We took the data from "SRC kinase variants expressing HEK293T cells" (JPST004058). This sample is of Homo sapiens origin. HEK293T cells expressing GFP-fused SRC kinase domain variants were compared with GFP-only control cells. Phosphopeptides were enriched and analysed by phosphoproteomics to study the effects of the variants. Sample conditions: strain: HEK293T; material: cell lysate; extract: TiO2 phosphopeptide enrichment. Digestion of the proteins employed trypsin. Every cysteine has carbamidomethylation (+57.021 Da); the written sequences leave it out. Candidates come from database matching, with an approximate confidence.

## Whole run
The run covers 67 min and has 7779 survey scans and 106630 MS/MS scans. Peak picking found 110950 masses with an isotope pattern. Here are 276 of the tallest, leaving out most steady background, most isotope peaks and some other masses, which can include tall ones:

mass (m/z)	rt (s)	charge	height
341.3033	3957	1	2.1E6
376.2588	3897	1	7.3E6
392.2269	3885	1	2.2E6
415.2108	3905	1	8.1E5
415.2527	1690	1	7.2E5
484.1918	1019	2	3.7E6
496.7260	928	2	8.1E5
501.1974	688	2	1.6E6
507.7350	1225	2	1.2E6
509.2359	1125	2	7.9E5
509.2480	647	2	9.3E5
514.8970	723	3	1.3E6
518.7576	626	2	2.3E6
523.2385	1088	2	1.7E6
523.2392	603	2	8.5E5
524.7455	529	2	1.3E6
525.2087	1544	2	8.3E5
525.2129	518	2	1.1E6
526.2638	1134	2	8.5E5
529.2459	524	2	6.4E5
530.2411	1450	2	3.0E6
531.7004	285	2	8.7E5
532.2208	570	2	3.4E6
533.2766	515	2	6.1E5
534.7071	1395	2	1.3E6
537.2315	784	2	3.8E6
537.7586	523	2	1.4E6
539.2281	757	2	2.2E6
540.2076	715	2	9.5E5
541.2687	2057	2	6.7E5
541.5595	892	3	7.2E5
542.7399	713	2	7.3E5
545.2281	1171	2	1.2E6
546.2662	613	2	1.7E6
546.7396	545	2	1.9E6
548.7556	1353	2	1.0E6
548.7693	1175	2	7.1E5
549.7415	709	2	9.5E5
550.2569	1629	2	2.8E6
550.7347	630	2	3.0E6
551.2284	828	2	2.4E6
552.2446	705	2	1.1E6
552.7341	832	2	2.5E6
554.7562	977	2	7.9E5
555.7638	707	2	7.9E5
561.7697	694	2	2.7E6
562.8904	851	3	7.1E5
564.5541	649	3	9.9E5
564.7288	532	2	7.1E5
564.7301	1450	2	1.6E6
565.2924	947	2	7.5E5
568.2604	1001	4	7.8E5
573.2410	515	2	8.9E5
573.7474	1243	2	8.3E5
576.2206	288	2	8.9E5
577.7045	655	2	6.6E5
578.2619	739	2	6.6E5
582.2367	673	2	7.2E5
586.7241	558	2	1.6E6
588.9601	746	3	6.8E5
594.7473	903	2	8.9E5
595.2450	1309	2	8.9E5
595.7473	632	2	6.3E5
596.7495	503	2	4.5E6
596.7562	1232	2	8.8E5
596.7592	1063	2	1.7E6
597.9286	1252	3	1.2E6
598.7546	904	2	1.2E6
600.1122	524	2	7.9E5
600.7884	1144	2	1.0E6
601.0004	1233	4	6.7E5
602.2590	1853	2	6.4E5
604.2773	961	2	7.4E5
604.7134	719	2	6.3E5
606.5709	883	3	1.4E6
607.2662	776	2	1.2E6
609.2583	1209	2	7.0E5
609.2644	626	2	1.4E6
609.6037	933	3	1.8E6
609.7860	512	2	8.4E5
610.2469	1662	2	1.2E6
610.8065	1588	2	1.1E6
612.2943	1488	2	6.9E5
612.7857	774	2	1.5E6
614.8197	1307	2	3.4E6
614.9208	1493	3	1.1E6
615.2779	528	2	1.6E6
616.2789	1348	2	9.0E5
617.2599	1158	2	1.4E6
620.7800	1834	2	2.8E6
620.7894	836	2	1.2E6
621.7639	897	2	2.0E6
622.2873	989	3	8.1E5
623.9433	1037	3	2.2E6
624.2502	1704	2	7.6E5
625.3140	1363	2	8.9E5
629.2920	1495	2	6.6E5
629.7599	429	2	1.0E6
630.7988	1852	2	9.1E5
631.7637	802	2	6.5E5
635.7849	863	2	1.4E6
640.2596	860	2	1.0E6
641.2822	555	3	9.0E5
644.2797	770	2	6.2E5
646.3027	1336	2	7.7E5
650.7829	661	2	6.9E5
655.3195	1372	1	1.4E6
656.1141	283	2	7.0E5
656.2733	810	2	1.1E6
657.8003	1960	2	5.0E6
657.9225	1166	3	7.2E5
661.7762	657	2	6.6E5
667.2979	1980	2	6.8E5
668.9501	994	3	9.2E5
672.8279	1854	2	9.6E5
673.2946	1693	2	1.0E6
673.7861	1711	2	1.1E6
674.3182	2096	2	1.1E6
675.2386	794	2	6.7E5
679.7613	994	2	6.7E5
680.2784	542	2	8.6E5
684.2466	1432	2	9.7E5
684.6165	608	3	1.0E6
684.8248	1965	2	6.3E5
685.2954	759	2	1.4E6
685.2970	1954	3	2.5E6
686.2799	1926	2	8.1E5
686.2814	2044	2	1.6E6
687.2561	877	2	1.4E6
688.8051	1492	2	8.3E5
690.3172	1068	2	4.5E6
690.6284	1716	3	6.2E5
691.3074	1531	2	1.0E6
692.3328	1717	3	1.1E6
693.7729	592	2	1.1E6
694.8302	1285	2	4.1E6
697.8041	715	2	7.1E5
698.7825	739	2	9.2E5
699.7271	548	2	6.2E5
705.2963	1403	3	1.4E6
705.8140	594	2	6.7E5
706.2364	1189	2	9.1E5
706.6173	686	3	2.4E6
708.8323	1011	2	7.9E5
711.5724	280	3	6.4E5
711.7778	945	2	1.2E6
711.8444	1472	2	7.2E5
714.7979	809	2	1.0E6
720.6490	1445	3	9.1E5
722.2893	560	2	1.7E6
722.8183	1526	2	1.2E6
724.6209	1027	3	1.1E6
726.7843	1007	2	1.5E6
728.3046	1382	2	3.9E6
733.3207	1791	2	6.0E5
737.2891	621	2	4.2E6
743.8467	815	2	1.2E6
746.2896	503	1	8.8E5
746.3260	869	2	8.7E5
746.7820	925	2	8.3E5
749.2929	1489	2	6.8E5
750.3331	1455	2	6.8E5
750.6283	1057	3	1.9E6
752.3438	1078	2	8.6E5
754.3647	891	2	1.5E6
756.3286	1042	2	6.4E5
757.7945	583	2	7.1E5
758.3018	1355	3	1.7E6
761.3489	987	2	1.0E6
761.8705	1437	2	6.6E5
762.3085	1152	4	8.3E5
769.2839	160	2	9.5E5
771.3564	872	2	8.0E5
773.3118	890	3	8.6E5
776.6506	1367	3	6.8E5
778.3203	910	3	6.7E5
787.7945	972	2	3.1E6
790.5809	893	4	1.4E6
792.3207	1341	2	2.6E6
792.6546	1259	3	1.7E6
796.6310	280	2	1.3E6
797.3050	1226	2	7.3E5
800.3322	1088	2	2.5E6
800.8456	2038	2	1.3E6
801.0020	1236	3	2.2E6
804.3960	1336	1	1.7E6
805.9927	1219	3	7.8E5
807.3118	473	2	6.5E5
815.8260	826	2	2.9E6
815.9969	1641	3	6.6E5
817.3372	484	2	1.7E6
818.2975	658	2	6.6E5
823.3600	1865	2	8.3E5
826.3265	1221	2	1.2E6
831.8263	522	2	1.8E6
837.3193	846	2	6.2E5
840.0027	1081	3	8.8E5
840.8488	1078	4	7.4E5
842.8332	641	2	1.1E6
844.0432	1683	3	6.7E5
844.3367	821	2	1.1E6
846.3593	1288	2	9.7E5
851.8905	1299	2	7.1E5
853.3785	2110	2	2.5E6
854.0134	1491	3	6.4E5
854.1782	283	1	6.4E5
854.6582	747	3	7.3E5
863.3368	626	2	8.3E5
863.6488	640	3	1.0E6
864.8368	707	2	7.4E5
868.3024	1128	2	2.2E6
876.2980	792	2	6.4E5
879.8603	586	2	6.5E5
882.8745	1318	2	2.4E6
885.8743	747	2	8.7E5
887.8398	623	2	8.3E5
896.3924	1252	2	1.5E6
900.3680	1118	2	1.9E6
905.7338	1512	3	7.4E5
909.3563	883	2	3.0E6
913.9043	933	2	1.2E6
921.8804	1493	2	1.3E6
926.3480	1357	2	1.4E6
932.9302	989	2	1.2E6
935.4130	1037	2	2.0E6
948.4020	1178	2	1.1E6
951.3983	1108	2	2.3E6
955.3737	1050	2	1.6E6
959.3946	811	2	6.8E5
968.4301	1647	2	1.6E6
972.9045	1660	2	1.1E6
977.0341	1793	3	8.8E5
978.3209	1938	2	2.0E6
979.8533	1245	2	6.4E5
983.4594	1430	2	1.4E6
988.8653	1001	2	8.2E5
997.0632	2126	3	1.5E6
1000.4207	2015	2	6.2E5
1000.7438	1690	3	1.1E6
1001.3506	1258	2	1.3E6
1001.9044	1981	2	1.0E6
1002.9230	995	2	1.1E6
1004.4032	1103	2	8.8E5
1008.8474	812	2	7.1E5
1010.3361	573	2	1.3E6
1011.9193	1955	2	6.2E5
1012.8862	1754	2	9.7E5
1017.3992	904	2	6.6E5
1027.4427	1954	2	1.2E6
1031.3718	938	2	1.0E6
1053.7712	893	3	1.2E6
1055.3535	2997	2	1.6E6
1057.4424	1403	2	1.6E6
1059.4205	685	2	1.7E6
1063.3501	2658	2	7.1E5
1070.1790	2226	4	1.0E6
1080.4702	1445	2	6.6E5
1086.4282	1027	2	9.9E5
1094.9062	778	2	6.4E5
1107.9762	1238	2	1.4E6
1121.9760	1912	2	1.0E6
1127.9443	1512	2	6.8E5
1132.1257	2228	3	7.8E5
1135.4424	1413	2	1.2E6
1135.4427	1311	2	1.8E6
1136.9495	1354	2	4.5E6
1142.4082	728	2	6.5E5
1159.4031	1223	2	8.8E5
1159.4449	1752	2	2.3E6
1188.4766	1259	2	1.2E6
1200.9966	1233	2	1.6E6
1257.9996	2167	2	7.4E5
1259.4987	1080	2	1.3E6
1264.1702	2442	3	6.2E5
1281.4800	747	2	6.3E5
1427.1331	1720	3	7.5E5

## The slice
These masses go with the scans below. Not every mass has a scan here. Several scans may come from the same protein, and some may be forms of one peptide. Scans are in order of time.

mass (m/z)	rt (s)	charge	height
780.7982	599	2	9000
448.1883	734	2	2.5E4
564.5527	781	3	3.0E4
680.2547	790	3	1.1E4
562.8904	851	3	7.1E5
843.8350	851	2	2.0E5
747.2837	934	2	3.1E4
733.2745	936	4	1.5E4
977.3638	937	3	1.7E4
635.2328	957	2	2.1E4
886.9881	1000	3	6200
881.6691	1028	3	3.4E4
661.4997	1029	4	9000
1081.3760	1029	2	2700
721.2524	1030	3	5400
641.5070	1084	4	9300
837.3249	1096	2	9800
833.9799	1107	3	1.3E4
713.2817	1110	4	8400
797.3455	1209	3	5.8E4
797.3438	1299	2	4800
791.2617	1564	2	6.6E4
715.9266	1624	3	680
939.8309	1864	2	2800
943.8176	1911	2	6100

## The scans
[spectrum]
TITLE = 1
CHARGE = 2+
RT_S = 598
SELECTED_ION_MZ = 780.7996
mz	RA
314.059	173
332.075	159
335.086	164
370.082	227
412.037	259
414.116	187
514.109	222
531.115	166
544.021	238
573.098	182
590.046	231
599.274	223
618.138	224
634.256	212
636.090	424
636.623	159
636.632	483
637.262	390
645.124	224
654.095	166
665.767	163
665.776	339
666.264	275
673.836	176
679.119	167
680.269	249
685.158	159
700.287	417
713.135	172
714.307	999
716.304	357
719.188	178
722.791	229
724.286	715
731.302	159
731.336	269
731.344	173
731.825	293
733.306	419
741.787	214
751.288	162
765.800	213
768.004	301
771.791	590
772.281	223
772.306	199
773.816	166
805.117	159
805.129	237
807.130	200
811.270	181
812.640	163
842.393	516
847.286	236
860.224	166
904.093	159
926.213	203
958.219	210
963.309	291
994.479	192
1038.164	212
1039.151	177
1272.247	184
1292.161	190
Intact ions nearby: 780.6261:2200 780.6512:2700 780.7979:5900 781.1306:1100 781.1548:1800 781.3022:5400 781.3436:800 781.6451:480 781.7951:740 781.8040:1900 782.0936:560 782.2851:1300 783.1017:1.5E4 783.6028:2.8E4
Identified fragments: 531.12 = b4 | 599.27 = y5 | 618.14 = b5 | 637.26 = y10 2+ | 665.77 = y11 2+ | 714.31 = y6 | 719.19 = b6 | 771.79 = parent-H2O 2+ | 772.28 = parent-NH3 2+ | 842.39 = y7 | 847.29 = b7
Matches:
1) DDGY[Phospho]STKDSYSSR - very high, 98%
Source protein: RNA-binding motif protein, X chromosome (RBMX, P38159) (or a close relative)

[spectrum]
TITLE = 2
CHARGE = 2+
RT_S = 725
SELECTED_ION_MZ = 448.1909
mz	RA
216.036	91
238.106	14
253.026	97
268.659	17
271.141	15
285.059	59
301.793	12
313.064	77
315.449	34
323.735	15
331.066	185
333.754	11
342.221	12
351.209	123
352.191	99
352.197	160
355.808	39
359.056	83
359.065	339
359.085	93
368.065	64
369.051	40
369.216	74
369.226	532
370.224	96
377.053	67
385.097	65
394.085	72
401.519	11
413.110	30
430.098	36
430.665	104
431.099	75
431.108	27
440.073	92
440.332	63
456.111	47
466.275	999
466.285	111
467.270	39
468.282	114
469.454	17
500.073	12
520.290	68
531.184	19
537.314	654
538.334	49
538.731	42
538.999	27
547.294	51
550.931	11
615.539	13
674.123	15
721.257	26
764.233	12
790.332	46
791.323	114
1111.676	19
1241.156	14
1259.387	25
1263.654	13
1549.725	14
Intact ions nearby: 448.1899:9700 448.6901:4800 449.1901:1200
Identified fragments: 331.07 = a2 | 352.20 = y3-NH3 | 359.07 = b2 | 369.23 = y3 | 430.10 = b3 | 466.28 = y4 | 520.29 = y5-NH3 | 537.31 = y5 | 721.26 = b6
Matches:
1) DY[Phospho]APPPR - very high, 99%
Source protein: RNA-binding motif protein, X chromosome (RBMX, P38159) (or a close relative)

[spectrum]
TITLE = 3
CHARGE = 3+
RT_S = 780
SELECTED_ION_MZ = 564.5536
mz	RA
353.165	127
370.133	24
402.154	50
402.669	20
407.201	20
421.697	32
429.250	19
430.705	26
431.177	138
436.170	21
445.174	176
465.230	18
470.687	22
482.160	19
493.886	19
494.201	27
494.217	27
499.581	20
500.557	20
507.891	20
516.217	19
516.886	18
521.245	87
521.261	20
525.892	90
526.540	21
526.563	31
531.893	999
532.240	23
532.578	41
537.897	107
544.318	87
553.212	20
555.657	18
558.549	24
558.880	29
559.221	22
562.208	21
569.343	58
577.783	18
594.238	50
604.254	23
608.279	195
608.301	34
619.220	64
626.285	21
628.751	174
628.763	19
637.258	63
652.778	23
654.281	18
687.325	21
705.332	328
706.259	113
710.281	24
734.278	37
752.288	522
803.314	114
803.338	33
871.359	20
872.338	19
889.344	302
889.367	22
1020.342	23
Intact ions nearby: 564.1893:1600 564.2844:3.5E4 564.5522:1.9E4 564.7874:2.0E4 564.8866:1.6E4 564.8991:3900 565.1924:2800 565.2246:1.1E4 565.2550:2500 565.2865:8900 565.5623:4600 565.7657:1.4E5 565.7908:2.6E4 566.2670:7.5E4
Identified fragments: 353.17 = y7-H3PO4 2+ | 370.13 = b3-NH3 | 402.15 = y7 2+ | 407.20 = y3-H3PO4 | 421.70 = y8-H3PO4 2+ | 436.17 = b7-H2O 2+ | 445.17 = b7 2+ | 470.69 = y8 2+ | 521.25 = y5-H3PO4 | 531.89 = parent-H3PO4 3+ | 558.55 = parent-H2O 3+ | 558.88 = parent-NH3 3+ | 562.21 = y4 | 594.24 = b11 2+ | 604.25 = y11-H3PO4 2+ | 608.28 = y6-H3PO4 | 619.22 = y5 | 628.75 = b12-H3PO4 2+ | 637.26 = b5 | 705.33 = y7-H3PO4 | 706.26 = y6 | 710.28 = b13-H3PO4 2+ | 734.28 = b6-H2O | 752.29 = b6 | 803.31 = y7 | 889.34 = b7
Matches:
1) DRDYSDHPSGGS[Phospho]YR - very high, 99%
Source protein: RNA-binding motif protein, X chromosome (RBMX, P38159) (or a close relative)

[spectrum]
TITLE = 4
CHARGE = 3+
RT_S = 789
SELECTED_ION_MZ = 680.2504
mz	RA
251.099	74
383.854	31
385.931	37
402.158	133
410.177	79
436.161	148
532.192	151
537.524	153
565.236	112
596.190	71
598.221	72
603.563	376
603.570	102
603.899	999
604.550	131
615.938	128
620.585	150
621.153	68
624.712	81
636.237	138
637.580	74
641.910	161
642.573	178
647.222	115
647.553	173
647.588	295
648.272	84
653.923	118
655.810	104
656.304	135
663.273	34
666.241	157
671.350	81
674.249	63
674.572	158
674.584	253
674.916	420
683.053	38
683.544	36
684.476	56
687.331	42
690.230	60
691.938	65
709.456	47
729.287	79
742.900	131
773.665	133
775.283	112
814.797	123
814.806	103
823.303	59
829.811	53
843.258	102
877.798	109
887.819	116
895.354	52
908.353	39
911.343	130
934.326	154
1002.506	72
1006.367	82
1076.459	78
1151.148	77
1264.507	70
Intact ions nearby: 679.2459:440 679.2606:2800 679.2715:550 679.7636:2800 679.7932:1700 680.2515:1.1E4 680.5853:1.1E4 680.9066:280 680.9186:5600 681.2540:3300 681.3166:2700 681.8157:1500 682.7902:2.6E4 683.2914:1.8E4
Identified fragments: 402.16 = y6 2+ | 532.19 = y4 | 603.56 = y14 3+ | 624.71 = y9 2+ | 641.91 = y15 3+ | 647.22 = y5 | 647.59 = parent-H3PO4 3+ | 674.25 = parent-H2O 3+ | 674.57 = parent-NH3 3+ | 814.80 = y13-NH3 2+ | 823.30 = y13 2+
Matches:
1) DDYPSRGY[Phospho]SDRDGY[Phospho]GR - moderate, 70%
2) DDYPSRGYS[Phospho]DRDGY[Phospho]GR - very low, 10%
3) DDYPS[Phospho]RGYSDRDGY[Phospho]GR - very low, 5%
4) none of these - very low, 15%
Source protein: RNA-binding motif protein, X chromosome (RBMX, P38159)

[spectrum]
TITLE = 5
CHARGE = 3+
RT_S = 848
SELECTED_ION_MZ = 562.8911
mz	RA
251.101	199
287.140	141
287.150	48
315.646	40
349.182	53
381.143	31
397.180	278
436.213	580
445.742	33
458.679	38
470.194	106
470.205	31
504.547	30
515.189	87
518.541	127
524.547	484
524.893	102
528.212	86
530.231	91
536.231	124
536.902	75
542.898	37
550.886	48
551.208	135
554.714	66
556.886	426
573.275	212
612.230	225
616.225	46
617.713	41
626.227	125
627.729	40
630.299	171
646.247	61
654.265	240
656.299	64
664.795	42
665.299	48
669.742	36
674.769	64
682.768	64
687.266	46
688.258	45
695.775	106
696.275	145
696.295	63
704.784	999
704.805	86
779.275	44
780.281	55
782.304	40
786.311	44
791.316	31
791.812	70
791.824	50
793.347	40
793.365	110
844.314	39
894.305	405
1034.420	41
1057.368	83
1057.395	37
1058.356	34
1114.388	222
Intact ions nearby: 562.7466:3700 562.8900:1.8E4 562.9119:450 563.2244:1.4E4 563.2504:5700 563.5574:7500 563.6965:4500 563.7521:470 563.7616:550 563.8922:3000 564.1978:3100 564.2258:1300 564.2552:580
Identified fragments: 251.10 = a2 | 287.14 = y5 2+ | 315.65 = y6 2+ | 349.18 = y3 | 381.14 = b5-H2O 2+ | 397.18 = y7 2+ | 436.21 = y4 | 470.19 = y11 3+ | 524.55 = y12 3+ | 530.23 = parent-H3PO4 3+ | 556.89 = parent-H2O 3+ | 573.28 = y5 | 617.71 = b9-NH3 2+ | 626.23 = b9 2+ | 630.30 = y6 | 654.27 = y10 2+ | 669.74 = b10 2+ | 695.78 = y11-H2O 2+ | 696.28 = y11-NH3 2+ | 704.78 = y11 2+ | 779.28 = b5 | 786.31 = y12 2+ | 793.37 = y7 | 894.31 = b6 | 1057.37 = b7 | 1114.39 = b8
Matches:
1) DYTY[Phospho]RDYGHSSSR - very high, 99%
Source protein: RNA-binding motif protein, X chromosome (RBMX, P38159) (or a close relative)

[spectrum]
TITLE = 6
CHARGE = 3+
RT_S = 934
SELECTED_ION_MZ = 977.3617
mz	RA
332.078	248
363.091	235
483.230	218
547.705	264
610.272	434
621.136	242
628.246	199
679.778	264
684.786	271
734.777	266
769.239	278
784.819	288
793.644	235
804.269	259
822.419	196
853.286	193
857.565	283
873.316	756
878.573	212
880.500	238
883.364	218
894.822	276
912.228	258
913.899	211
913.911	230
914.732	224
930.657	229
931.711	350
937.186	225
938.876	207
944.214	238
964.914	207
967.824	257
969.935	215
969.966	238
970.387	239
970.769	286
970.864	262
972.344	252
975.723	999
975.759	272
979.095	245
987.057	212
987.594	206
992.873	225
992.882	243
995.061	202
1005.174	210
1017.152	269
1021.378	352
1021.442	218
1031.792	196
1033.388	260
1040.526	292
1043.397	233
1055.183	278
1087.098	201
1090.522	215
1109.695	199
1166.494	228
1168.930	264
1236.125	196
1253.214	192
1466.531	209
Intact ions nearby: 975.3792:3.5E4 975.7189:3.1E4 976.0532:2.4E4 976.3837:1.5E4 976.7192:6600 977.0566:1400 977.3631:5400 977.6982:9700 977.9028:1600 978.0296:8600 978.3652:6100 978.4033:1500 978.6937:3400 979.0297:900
Identified fragments: 894.82 = b15 2+ | 1021.38 = y17 2+
Matches:
1) DRDYSDHPSGGSY[Phospho]RDSYESY[Phospho]GNSR - very low, 15%
2) DRDYSDHPSGGSY[Phospho]RDSY[Phospho]ESYGNSR - very low, 10%
3) DRDYSDHPSGGSYRDSY[Phospho]ESY[Phospho]GNSR - very low, 10%
4) none of these - moderate, 65%
Source protein: RNA-binding motif protein, X chromosome (RBMX, P38159) (or a close relative), if the peptide is right

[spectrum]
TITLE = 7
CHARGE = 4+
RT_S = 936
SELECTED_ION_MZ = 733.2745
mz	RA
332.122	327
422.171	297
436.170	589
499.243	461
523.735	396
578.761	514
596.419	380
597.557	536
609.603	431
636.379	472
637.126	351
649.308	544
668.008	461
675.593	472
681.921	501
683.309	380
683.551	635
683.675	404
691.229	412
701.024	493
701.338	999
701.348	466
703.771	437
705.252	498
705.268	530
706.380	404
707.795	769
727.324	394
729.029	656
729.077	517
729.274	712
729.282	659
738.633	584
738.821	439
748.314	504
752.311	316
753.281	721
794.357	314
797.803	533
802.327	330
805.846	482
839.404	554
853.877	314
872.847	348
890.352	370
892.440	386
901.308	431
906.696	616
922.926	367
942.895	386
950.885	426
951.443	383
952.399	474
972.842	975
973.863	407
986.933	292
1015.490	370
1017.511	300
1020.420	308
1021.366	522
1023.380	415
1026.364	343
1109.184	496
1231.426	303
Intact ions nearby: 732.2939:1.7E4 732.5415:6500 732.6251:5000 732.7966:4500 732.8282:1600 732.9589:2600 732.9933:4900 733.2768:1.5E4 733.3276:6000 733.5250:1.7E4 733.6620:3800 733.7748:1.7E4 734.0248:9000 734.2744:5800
Identified fragments: 436.17 = b7-H2O 2+ | 683.31 = y6 | 729.03 = parent-NH3 4+ | 729.27 = parent-NH3 4+ 13C | 729.28 = parent-NH3 4+ 13C | 794.36 = y7-H2O | 972.84 = y16 2+ | 1021.37 = y17 2+
Matches:
1) DRDYSDHPSGGSY[Phospho]RDSY[Phospho]ESYGNSR - low, 50%
2) none of these - low, 50%
Source protein: RNA-binding motif protein, X chromosome (RBMX, P38159) (or a close relative), if the peptide is right

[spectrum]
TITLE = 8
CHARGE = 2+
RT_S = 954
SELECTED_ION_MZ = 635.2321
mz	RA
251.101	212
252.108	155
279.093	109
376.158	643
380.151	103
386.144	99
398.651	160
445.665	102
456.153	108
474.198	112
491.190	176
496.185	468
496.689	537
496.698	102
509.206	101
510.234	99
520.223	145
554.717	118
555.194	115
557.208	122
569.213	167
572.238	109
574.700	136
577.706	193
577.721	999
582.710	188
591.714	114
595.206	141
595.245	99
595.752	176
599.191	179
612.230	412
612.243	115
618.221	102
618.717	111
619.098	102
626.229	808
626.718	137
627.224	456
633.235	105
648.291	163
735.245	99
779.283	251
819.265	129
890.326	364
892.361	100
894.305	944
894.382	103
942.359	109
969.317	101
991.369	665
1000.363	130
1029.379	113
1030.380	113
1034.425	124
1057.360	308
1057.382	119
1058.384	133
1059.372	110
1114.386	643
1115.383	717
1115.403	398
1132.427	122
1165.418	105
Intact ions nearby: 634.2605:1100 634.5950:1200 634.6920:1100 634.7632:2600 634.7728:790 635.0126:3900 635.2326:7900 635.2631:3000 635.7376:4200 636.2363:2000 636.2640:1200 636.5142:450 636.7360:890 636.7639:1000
Compared with scan 5, the neutral mass is about 417.20 Da lighter. Shared peaks include that scan's b5, b6, b7 and b8. Shifted by that mass, divided by the ion's charge: scan 5's y7 to 376.16 (y3 here), y10 2+ to 445.67 (y6 2+ here), y11 2+ to 496.19 (y7 2+ here), y12 2+ to 577.72 (y8 2+ here).
Identified fragments: 251.10 = a2 | 279.09 = b2 | 376.16 = y3 | 380.15 = b3 | 445.67 = y6 2+ | 491.19 = y4 | 496.19 = y7 2+ | 496.69 = y7 2+ 13C | 569.21 = y8-NH3 2+ | 577.72 = y8 2+ | 626.23 = parent-H2O 2+ | 626.72 = parent-NH3 2+ | 779.28 = b5 | 890.33 = y6 | 894.31 = b6 | 991.37 = y7 | 1029.38 = a7 | 1030.38 = a7 13C | 1057.36 = b7 | 1114.39 = b8 | 1115.38 = b8 13C
Matches:
1) DYTY[Phospho]RDYGH - very high, 99%
Source protein: RNA-binding motif protein, X chromosome (RBMX, P38159) (or a close relative)

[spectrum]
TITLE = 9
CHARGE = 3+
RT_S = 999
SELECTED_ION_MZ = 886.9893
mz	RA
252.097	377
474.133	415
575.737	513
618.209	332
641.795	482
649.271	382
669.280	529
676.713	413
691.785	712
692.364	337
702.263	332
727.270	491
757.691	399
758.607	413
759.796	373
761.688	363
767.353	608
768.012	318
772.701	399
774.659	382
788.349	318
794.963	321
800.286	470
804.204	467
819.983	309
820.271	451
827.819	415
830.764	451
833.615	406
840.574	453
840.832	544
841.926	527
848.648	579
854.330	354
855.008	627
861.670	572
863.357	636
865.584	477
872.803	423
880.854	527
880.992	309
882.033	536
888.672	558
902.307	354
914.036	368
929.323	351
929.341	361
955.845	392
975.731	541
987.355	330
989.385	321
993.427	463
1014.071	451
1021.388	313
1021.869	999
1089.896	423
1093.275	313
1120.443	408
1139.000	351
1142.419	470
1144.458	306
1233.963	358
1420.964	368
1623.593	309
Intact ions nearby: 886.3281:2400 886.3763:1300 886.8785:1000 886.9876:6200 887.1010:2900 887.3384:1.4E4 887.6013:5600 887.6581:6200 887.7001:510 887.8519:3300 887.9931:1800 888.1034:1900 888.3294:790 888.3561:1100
Identified fragments: 618.21 = b5 | 820.27 = y12-NH3 2+ | 854.33 = parent-H3PO4 3+ | 880.99 = parent-H2O 3+ | 929.32 = y15 2+ | 1021.39 = y17 2+ | 1089.90 = y18 2+ | 1142.42 = y9
Matches:
1) DYSDHPSGGSY[Phospho]RDSY[Phospho]ESYGNSR - very low, 30%
2) DYSDHPSGGSY[Phospho]RDSYESY[Phospho]GNSR - very low, 15%
3) DYSDHPSGGSYRDSY[Phospho]ESY[Phospho]GNSR - very low, 5%
4) none of these - low, 50%
Source protein: RNA-binding motif protein, X chromosome (RBMX, P38159) (or a close relative), if the peptide is right

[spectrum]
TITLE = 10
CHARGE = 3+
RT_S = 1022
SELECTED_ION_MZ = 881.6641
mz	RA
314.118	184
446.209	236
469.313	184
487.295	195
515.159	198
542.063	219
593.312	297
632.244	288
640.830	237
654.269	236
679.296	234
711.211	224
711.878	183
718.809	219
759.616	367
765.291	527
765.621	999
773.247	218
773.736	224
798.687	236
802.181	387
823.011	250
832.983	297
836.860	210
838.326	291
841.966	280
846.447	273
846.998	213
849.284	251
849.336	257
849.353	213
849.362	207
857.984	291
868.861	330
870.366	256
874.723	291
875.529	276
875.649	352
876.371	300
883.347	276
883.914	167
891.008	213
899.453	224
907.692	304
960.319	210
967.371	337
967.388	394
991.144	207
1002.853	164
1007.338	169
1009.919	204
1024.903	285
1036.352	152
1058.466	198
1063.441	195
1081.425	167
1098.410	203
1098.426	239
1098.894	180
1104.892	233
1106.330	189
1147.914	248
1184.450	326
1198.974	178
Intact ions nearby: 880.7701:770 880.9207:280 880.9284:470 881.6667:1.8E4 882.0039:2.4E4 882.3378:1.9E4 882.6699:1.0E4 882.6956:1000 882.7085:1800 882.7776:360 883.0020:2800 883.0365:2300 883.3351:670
Identified fragments: none
Matches: none found

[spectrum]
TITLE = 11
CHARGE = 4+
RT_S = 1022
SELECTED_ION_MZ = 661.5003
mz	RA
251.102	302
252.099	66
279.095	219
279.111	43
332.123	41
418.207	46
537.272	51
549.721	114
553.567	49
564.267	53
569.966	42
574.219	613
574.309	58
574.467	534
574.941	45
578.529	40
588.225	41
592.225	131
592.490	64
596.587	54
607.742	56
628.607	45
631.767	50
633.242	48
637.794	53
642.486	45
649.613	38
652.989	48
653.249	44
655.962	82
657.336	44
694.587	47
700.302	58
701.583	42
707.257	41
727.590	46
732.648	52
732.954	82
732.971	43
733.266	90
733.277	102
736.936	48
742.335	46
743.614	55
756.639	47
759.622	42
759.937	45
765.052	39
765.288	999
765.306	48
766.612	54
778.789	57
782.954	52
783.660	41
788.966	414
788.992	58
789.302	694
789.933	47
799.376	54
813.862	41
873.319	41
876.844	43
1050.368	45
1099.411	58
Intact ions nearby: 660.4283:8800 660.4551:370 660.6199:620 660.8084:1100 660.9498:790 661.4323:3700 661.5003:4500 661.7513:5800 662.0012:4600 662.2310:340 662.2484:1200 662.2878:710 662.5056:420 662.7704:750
Identified fragments: none
Matches: unknown

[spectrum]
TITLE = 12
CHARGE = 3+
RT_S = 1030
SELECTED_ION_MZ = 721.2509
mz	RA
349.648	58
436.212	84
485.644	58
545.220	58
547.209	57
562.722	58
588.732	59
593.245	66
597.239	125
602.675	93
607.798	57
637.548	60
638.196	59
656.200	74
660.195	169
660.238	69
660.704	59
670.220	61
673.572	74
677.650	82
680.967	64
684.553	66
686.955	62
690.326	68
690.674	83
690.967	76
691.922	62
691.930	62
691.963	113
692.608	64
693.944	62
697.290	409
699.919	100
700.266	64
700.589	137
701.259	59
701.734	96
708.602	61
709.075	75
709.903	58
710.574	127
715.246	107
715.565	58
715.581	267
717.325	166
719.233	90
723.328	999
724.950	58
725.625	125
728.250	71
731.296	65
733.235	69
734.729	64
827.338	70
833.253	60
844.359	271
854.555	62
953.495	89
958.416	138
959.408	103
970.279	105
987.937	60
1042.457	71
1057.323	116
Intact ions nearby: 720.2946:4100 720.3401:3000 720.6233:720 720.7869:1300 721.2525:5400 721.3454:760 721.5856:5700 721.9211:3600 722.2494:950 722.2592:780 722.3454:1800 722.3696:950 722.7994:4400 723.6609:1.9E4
Identified fragments: 436.21 = y4 | 485.64 = b9 2+ | 602.68 = b11 2+ | 637.55 = y16 3+ | 670.22 = b7 | 697.29 = y6 | 699.92 = parent-CH4SO 3+ | 715.25 = parent-H2O 3+ | 715.58 = parent-NH3 3+ | 733.24 = b13 2+ | 827.34 = y7-NH3 | 844.36 = y7 | 958.42 = y8 | 970.28 = b9 | 1057.32 = b10
Matches:
1) GGHMDDGGY[Phospho]SM[Oxidation]NFNM[Oxidation]SSSR - high, 90%
Source protein: RNA-binding motif protein, X chromosome (RBMX, P38159) (or a close relative)

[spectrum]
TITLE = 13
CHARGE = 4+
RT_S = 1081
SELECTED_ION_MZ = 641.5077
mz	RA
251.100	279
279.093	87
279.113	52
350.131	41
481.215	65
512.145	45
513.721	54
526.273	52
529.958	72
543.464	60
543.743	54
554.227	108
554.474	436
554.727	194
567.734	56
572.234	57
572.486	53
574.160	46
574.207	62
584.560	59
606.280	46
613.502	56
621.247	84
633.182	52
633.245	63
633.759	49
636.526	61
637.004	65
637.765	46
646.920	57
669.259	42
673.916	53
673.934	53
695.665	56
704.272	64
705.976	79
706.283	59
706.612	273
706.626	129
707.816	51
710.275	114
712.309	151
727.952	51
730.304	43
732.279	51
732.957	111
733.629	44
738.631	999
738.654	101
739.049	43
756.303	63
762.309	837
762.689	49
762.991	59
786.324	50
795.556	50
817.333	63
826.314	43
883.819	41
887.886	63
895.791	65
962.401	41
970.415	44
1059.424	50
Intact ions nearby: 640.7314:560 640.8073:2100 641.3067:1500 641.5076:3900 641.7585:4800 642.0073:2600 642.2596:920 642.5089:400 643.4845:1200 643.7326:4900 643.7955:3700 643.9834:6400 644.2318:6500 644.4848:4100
Identified fragments: 251.10 = a2 | 279.09 = b2 | 350.13 = b3 | 554.23 = y17 4+ | 637.00 = parent-H2O 4+ | 673.93 = y15 3+ | 706.28 = y16 3+ | 710.28 = b11 2+ | 738.63 = y17 3+ | 762.31 = y18 3+ | 826.31 = y12 2+ | 883.82 = y13 2+
Matches:
1) DYAPPPRDY[Phospho]TYRDY[Phospho]GHSSSR - very low, 20%
2) DYAPPPRDYTY[Phospho]RDY[Phospho]GHSSSR - very low, 20%
3) DYAPPPRDY[Phospho]TY[Phospho]RDYGHSSSR - very low, 10%
4) none of these - low, 50%
Source protein: RNA-binding motif protein, X chromosome (RBMX, P38159) (or a close relative), if the peptide is right

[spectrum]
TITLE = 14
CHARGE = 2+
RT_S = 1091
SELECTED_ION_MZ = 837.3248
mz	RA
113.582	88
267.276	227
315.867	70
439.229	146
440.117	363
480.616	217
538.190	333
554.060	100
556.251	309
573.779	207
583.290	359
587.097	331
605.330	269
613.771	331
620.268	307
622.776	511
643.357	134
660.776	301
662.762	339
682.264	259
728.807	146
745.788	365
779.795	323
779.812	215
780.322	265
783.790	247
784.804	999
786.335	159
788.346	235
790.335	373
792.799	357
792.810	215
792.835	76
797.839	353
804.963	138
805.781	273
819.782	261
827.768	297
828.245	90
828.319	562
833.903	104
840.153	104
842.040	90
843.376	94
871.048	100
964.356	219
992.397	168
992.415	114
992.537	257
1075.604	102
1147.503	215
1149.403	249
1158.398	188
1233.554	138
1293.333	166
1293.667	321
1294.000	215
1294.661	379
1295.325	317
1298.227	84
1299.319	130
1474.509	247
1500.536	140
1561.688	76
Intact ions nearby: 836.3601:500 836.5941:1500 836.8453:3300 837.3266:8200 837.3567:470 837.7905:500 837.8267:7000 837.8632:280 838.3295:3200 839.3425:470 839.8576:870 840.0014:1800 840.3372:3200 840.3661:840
Identified fragments: 439.23 = y3 | 613.77 = y9-H2O 2+ | 622.78 = y9 2+ | 682.26 = y4 | 779.81 = y11 2+ | 788.35 = parent-H3PO4 2+ | 828.32 = parent-H2O 2+ | 992.40 = b8 | 1147.50 = y8
Matches:
1) DY[Phospho]APPPRDY[Phospho]TYR - moderate, 80%
2) DY[Phospho]APPPRDYTY[Phospho]R - very low, 10%
Source protein: RNA-binding motif protein, X chromosome (RBMX, P38159) (or a close relative)

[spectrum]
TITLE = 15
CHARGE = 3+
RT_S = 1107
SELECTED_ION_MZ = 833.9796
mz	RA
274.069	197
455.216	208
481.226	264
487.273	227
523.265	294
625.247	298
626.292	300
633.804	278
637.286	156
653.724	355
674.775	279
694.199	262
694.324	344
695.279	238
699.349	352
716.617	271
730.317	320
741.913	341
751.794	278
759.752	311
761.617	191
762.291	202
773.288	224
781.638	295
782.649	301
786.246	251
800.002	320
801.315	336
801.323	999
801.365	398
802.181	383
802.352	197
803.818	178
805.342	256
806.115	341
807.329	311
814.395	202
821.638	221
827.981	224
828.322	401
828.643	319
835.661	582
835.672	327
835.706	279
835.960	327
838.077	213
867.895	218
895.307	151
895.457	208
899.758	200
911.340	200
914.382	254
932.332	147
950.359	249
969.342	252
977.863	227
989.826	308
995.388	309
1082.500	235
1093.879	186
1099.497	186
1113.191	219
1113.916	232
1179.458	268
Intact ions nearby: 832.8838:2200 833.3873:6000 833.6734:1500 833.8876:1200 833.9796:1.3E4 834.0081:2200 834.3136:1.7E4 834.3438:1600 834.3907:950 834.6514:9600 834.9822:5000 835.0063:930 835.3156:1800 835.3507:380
Identified fragments: 637.29 = y5 | 801.32 = parent-H3PO4 3+ | 803.82 = y13 2+ | 827.98 = parent-H2O 3+ | 828.32 = parent-H2O 3+ 13C | 932.33 = b14 2+ | 989.83 = b15 2+ | 1082.50 = y9
Matches:
1) DYTY[Phospho]RDY[Phospho]GHSSSRDDYPSR - very low, 15%
2) DY[Phospho]TYRDY[Phospho]GHSSSRDDYPSR - very low, 10%
3) DYTY[Phospho]RDYGHS[Phospho]SSRDDYPSR - very low, 5%
4) none of these - moderate, 70%
Source protein: RNA-binding motif protein, X chromosome (RBMX, P38159) (or a close relative), if the peptide is right

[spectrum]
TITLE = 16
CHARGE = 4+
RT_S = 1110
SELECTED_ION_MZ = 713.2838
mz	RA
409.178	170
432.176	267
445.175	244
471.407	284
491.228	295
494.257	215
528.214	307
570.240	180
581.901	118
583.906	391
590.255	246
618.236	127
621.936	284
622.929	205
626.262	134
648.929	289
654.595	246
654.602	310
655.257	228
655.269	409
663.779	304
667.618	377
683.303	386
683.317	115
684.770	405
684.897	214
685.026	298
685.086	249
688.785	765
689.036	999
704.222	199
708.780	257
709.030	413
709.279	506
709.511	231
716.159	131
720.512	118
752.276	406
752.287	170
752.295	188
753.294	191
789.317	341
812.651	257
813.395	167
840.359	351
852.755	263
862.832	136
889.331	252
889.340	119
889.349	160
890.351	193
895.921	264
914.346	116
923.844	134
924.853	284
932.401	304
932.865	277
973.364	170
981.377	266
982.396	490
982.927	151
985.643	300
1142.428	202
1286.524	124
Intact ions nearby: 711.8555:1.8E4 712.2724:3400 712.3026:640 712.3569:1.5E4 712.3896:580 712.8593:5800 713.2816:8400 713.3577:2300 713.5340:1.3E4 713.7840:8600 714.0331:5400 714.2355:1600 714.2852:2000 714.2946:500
Identified fragments: 445.18 = b7 2+ | 528.21 = b9-H2O 2+ | 570.24 = b15 3+ | 654.60 = y17 3+ | 683.32 = y6 | 688.79 = parent-H3PO4 4+ | 689.04 = parent-H3PO4 4+ 13C | 708.78 = parent-H2O 4+ | 709.03 = parent-NH3 4+ | 709.28 = parent-NH3 4+ 13C | 752.29 = b6 | 889.34 = b7 | 889.35 = b16-H2O 2+ | 923.84 = y16-H2O 2+ | 932.87 = y16 2+ | 981.38 = y17 2+ | 1142.43 = y9
Matches:
1) DRDYSDHPSGGSYRDSY[Phospho]ESYGNSR - very low, 25%
2) DRDYSDHPSGGSY[Phospho]RDSYESYGNSR - very low, 10%
3) DRDYSDHPSGGSYRDS[Phospho]YESYGNSR - very low, 10%
4) DRDYSDHPSGGS[Phospho]YRDSYESYGNSR - very low, 5%
5) none of these - low, 50%
Source protein: RNA-binding motif protein, X chromosome (RBMX, P38159) (or a close relative), if the peptide is right

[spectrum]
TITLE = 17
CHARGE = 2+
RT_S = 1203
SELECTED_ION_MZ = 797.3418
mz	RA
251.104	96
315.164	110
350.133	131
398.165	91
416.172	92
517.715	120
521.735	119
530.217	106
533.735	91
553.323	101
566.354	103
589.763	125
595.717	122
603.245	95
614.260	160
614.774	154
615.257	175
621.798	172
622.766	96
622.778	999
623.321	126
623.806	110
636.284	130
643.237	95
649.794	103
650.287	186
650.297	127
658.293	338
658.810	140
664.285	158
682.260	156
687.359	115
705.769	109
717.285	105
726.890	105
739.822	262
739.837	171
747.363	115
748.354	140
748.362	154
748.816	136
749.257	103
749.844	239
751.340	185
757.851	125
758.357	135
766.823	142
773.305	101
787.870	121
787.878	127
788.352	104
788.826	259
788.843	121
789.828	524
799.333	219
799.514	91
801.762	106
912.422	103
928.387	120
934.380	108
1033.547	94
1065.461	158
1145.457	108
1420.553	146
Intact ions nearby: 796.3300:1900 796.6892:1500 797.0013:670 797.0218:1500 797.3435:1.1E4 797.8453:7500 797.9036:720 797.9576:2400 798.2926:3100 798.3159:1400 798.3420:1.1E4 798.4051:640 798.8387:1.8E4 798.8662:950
Identified fragments: 251.10 = a2 | 350.13 = b3 | 614.26 = y9-NH3 2+ | 622.78 = y9 2+ | 658.29 = y10 2+ | 682.26 = y4 | 739.82 = y11 2+ | 748.35 = parent-H3PO4 2+ | 788.83 = parent-NH3 2+ | 912.42 = b8
Matches:
1) DYAPPPRDY[Phospho]TYR - low, 50%
2) DYAPPPRDYTY[Phospho]R - low, 40%
Source protein: RNA-binding motif protein, X chromosome (RBMX, P38159) (or a close relative)

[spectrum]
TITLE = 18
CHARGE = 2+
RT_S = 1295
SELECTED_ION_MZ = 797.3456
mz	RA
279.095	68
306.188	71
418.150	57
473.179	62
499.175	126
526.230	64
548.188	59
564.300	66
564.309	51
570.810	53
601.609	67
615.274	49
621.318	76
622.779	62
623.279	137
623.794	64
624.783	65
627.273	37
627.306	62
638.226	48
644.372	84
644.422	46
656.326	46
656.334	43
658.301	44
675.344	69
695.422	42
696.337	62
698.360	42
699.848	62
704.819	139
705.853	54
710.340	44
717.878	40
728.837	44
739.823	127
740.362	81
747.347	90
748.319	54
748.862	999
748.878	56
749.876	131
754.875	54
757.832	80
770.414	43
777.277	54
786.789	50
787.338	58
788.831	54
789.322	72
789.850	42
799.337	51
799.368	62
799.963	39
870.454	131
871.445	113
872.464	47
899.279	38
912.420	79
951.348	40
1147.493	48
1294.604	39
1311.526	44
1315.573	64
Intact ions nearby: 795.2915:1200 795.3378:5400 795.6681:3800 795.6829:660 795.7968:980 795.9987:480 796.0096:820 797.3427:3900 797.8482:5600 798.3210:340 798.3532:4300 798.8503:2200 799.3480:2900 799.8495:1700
Identified fragments: 279.10 = b2 | 526.23 = b5-H2O | 622.78 = y9 2+ | 623.28 = b6-H2O | 658.30 = y10 2+ | 739.82 = y11 2+ | 788.83 = parent-NH3 2+ | 912.42 = b8 | 1147.49 = y8 | 1315.57 = y10
Matches:
1) DYAPPPRDY[Phospho]TYR - low, 45%
2) DYAPPPRDYTY[Phospho]R - low, 40%
3) DYAPPPRDYT[Phospho]YR - very low, 5%
Source protein: RNA-binding motif protein, X chromosome (RBMX, P38159) (or a close relative)

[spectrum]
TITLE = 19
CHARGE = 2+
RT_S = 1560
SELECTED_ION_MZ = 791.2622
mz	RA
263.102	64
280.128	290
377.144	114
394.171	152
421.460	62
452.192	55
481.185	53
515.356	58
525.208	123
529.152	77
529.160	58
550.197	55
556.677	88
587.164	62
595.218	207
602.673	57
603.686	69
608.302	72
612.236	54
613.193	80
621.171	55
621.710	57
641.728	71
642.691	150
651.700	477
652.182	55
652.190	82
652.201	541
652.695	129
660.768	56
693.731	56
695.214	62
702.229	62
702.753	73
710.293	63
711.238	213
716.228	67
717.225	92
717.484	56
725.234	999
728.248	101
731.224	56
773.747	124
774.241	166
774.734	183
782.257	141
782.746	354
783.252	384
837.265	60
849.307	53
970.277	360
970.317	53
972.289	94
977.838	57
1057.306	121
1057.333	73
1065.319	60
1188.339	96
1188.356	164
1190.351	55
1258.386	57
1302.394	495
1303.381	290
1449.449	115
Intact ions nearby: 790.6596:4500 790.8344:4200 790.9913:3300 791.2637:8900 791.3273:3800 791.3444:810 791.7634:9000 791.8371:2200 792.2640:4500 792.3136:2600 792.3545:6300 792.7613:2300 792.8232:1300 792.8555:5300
Identified fragments: 263.10 = y2-NH3 | 280.13 = y2 | 377.14 = y3-NH3 | 394.17 = y3 | 525.21 = y4 | 529.16 = b10 2+ | 595.22 = y5-NH3 | 612.24 = y5 | 613.19 = b6 | 642.69 = b12-H2O 2+ | 651.70 = b12 2+ | 652.20 = b12 2+ 13C | 716.23 = b13-H2O 2+ | 725.23 = b13 2+ | 782.26 = parent-H2O 2+ | 782.75 = parent-NH3 2+ | 783.25 = parent-NH3 2+ 13C | 837.27 = y6-H2O | 970.28 = b9 | 1057.31 = b10 | 1188.36 = b11 | 1302.39 = b12 | 1449.45 = b13
Matches:
1) GGHMDDGGY[Phospho]SMNFN - high, 85%
2) none of these - very low, 15%
Source protein: RNA-binding motif protein, X chromosome (RBMX, P38159) (or a close relative)

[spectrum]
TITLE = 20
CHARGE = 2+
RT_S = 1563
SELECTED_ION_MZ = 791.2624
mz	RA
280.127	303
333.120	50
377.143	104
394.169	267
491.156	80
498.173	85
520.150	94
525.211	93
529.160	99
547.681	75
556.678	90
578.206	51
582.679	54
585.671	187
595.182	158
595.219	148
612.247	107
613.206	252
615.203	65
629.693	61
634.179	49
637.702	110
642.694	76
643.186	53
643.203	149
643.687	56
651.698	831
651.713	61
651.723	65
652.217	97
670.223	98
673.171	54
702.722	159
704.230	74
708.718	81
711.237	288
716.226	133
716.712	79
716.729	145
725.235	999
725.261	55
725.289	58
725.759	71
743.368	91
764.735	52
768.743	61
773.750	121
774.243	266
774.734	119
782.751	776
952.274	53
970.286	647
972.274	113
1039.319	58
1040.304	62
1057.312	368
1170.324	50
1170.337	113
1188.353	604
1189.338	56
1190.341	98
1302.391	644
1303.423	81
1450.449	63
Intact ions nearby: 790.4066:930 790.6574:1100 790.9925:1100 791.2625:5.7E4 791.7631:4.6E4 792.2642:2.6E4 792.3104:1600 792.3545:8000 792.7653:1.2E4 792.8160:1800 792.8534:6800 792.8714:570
Same precursor as scan 19 and at about the same time. Shared peaks include scan 19's b11, b12, b12 2+, b13 2+, y2, y3, y4 and y5.
Identified fragments: 280.13 = y2 | 333.12 = internal SMN | 377.14 = y3-NH3 | 394.17 = y3 | 498.17 = b5 | 520.15 = b10-H2O 2+ | 525.21 = y4 | 529.16 = b10 2+ | 585.67 = b11-H2O 2+ | 595.18 = b6-H2O | 595.22 = y5-NH3 | 612.25 = y5 | 613.21 = b6 | 642.69 = b12-H2O 2+ | 643.19 = b12-NH3 2+ | 643.69 = b12-NH3 2+ 13C | 651.70 = b12 2+ | 652.22 = b7-H2O | 670.22 = b7 | 716.23 = b13-H2O 2+ | 716.71 = b13-NH3 2+ | 716.73 = b13-H2O 2+ 13C | 725.24 = b13 2+ | 782.75 = parent-NH3 2+ | 952.27 = b9-H2O | 970.29 = b9 | 1057.31 = b10 | 1170.34 = b11-H2O | 1188.35 = b11 | 1302.39 = b12 | 1450.45 = y12-NH3
Matches:
1) GGHMDDGGY[Phospho]SMNFN - very high, 99%
Source protein: RNA-binding motif protein, X chromosome (RBMX, P38159) (or a close relative)

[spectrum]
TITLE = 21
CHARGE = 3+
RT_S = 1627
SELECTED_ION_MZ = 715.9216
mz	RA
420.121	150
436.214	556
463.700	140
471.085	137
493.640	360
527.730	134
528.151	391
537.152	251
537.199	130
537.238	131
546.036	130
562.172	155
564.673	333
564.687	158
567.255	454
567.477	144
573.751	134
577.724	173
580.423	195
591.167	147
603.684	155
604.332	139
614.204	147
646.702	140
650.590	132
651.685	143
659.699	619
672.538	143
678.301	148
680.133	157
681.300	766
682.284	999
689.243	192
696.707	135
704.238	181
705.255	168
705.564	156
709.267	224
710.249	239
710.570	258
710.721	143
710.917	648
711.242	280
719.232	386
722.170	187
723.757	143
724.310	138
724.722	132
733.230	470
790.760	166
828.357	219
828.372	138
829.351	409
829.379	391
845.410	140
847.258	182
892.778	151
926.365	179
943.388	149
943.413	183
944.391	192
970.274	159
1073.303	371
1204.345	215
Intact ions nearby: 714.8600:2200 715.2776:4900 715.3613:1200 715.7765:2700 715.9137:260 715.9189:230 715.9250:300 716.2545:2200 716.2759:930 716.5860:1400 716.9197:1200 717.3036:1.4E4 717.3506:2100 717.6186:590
Compared with scan 12, the neutral mass is about 15.99 Da lighter. The peaks in common include that scan's b13 2+ and y4. Shifted by that mass: scan 12's y6 to 681.30, y7 to 828.37.
Identified fragments: 436.21 = y4 | 493.64 = b9 2+ | 528.15 = b10-H2O 2+ | 537.15 = b10 2+ | 567.26 = y5 | 659.70 = b12 2+ | 681.30 = y6 | 710.25 = parent-NH3 3+ | 724.72 = b13-NH3 2+ | 733.23 = b13 2+ | 828.37 = y7 | 847.26 = b15-NH3 2+ | 1073.30 = b10 | 1204.35 = b11
Matches:
1) GGHM[Oxidation]DDGGY[Phospho]SMNFNMSSSR - moderate, 80%
2) GGHMDDGGY[Phospho]SM[Oxidation]NFNMSSSR - very low, 5%
Source protein: RNA-binding motif protein, X chromosome (RBMX, P38159) (or a close relative)

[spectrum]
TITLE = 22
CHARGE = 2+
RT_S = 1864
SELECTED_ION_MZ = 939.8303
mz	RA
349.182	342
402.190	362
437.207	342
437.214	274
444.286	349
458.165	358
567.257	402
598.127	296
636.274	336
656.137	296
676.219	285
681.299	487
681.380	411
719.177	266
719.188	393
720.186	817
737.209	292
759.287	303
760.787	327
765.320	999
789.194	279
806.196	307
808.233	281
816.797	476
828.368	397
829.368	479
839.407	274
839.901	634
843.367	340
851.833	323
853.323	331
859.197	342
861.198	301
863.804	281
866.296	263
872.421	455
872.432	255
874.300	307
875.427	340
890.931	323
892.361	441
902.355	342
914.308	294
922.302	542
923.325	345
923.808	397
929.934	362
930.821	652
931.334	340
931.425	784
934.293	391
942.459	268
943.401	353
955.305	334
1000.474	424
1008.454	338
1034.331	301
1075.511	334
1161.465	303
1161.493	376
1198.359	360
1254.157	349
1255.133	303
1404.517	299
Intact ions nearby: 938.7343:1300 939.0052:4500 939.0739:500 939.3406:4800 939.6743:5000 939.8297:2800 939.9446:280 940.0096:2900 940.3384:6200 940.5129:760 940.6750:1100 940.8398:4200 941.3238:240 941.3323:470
Identified fragments: 349.18 = y3 | 567.26 = y5 | 681.30 = y6 | 719.18 = b6 | 759.29 = y13 2+ | 806.20 = b7 | 816.80 = y14 2+ | 828.37 = y7 | 874.30 = y15 2+ | 930.82 = parent-H2O 2+ | 1198.36 = b10
Matches:
1) MDDGGY[Phospho]SMNFNMSSSR - moderate, 75%
2) MDDGGYS[Phospho]MNFNMSSSR - very low, 20%
Source protein: RNA-binding motif protein, X chromosome (RBMX, P38159) (or a close relative)

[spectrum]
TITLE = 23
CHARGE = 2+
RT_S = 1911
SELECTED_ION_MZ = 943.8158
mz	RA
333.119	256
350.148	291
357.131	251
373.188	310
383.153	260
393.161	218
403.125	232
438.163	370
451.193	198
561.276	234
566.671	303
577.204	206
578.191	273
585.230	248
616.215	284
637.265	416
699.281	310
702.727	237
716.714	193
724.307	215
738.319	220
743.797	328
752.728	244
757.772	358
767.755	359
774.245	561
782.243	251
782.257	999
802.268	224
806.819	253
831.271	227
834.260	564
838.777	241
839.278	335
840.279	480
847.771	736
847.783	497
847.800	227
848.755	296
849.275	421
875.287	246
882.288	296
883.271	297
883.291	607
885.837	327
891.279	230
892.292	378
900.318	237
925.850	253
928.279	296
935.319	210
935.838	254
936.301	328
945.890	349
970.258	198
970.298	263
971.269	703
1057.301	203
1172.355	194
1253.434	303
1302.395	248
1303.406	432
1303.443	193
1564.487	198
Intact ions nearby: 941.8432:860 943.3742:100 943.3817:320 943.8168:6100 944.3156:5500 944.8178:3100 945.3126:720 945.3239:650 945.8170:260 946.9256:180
Against scan 20, the neutral mass is about 305.11 Da heavier. Shared peaks include scan 20's b10 and b12. Moved by the same mass: scan 20's y2 to 585.23 (y5 here), y3 to 699.28 (y6 here).
Identified fragments: 333.12 = internal SMN | 383.15 = b4 | 438.16 = y4 | 585.23 = y5 | 699.28 = y6 | 716.71 = b13-NH3 2+ | 782.26 = b14 2+ | 838.78 = b15-H2O 2+ | 839.28 = b15-NH3 2+ | 847.77 = b15 2+ | 882.29 = b16-H2O 2+ | 891.28 = b16 2+ | 900.32 = y8-NH3 | 970.26 = b9 | 1057.30 = b10 | 1302.40 = b12
Matches:
1) GGHMDDGGY[Phospho]SMNFNMSS - very high, 99%
Source protein: RNA-binding motif protein, X chromosome (RBMX, P38159) (or a close relative)

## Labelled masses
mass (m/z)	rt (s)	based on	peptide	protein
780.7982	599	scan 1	DDGY[Phospho]STKDSYSSR	RBMX (or a close relative)
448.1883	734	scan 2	DY[Phospho]APPPR	RBMX (or a close relative)
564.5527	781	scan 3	DRDYSDHPSGGS[Phospho]YR	RBMX (or a close relative)
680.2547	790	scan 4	DDYPSRGY[Phospho]SDRDGY[Phospho]GR (site uncertain)	RBMX
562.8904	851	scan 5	DYTY[Phospho]RDYGHSSSR	RBMX (or a close relative)
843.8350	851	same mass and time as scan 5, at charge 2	DYTY[Phospho]RDYGHSSSR	RBMX (or a close relative)
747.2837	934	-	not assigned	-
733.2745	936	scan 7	DRDYSDHPSGGSY[Phospho]RDSY[Phospho]ESYGNSR (only a guess)	RBMX (or a close relative), if the peptide is right
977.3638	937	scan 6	DRDYSDHPSGGSY[Phospho]RDSYESY[Phospho]GNSR (only a guess)	RBMX (or a close relative), if the peptide is right
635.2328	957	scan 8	DYTY[Phospho]RDYGH	RBMX (or a close relative)
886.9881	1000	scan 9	DYSDHPSGGSY[Phospho]RDSY[Phospho]ESYGNSR (only a guess)	RBMX (or a close relative), if the peptide is right
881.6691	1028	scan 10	not assigned	-
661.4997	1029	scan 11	not assigned	-
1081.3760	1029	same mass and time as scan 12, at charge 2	GGHMDDGGY[Phospho]SM[Oxidation]NFNM[Oxidation]SSSR	RBMX (or a close relative)
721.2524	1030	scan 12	GGHMDDGGY[Phospho]SM[Oxidation]NFNM[Oxidation]SSSR	RBMX (or a close relative)
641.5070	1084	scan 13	DYAPPPRDY[Phospho]TYRDY[Phospho]GHSSSR (only a guess)	RBMX (or a close relative), if the peptide is right
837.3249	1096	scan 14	DY[Phospho]APPPRDY[Phospho]TYR (site uncertain)	RBMX (or a close relative)
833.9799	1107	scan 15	DYTY[Phospho]RDY[Phospho]GHSSSRDDYPSR (only a guess)	RBMX (or a close relative), if the peptide is right
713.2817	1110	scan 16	DRDYSDHPSGGSYRDSY[Phospho]ESYGNSR (only a guess)	RBMX (or a close relative), if the peptide is right
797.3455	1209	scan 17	DYAPPPRDY[Phospho]TYR (site uncertain)	RBMX (or a close relative)
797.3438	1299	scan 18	DYAPPPRDY[Phospho]TYR (site uncertain)	RBMX (or a close relative)
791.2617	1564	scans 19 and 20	GGHMDDGGY[Phospho]SMNFN	RBMX (or a close relative)
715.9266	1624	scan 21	GGHM[Oxidation]DDGGY[Phospho]SMNFNMSSSR (site uncertain)	RBMX (or a close relative)
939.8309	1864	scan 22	MDDGGY[Phospho]SMNFNMSSSR (site uncertain)	RBMX (or a close relative)
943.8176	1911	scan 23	GGHMDDGGY[Phospho]SMNFNMSS	RBMX (or a close relative)

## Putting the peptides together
- Scans 1, 2, 3, 4, 5, 8, 12, 14, 17, 18, 19, 20, 21, 22 and 23: 11 peptides of RNA-binding motif protein, X chromosome (RBMX, P38159). These scans cover residues 126-144, 211-223 and 233-282 of its 391 residues. 10 of the peptides could also come from a close relative. Scans 6, 7, 9, 13, 15 and 16 may belong here too.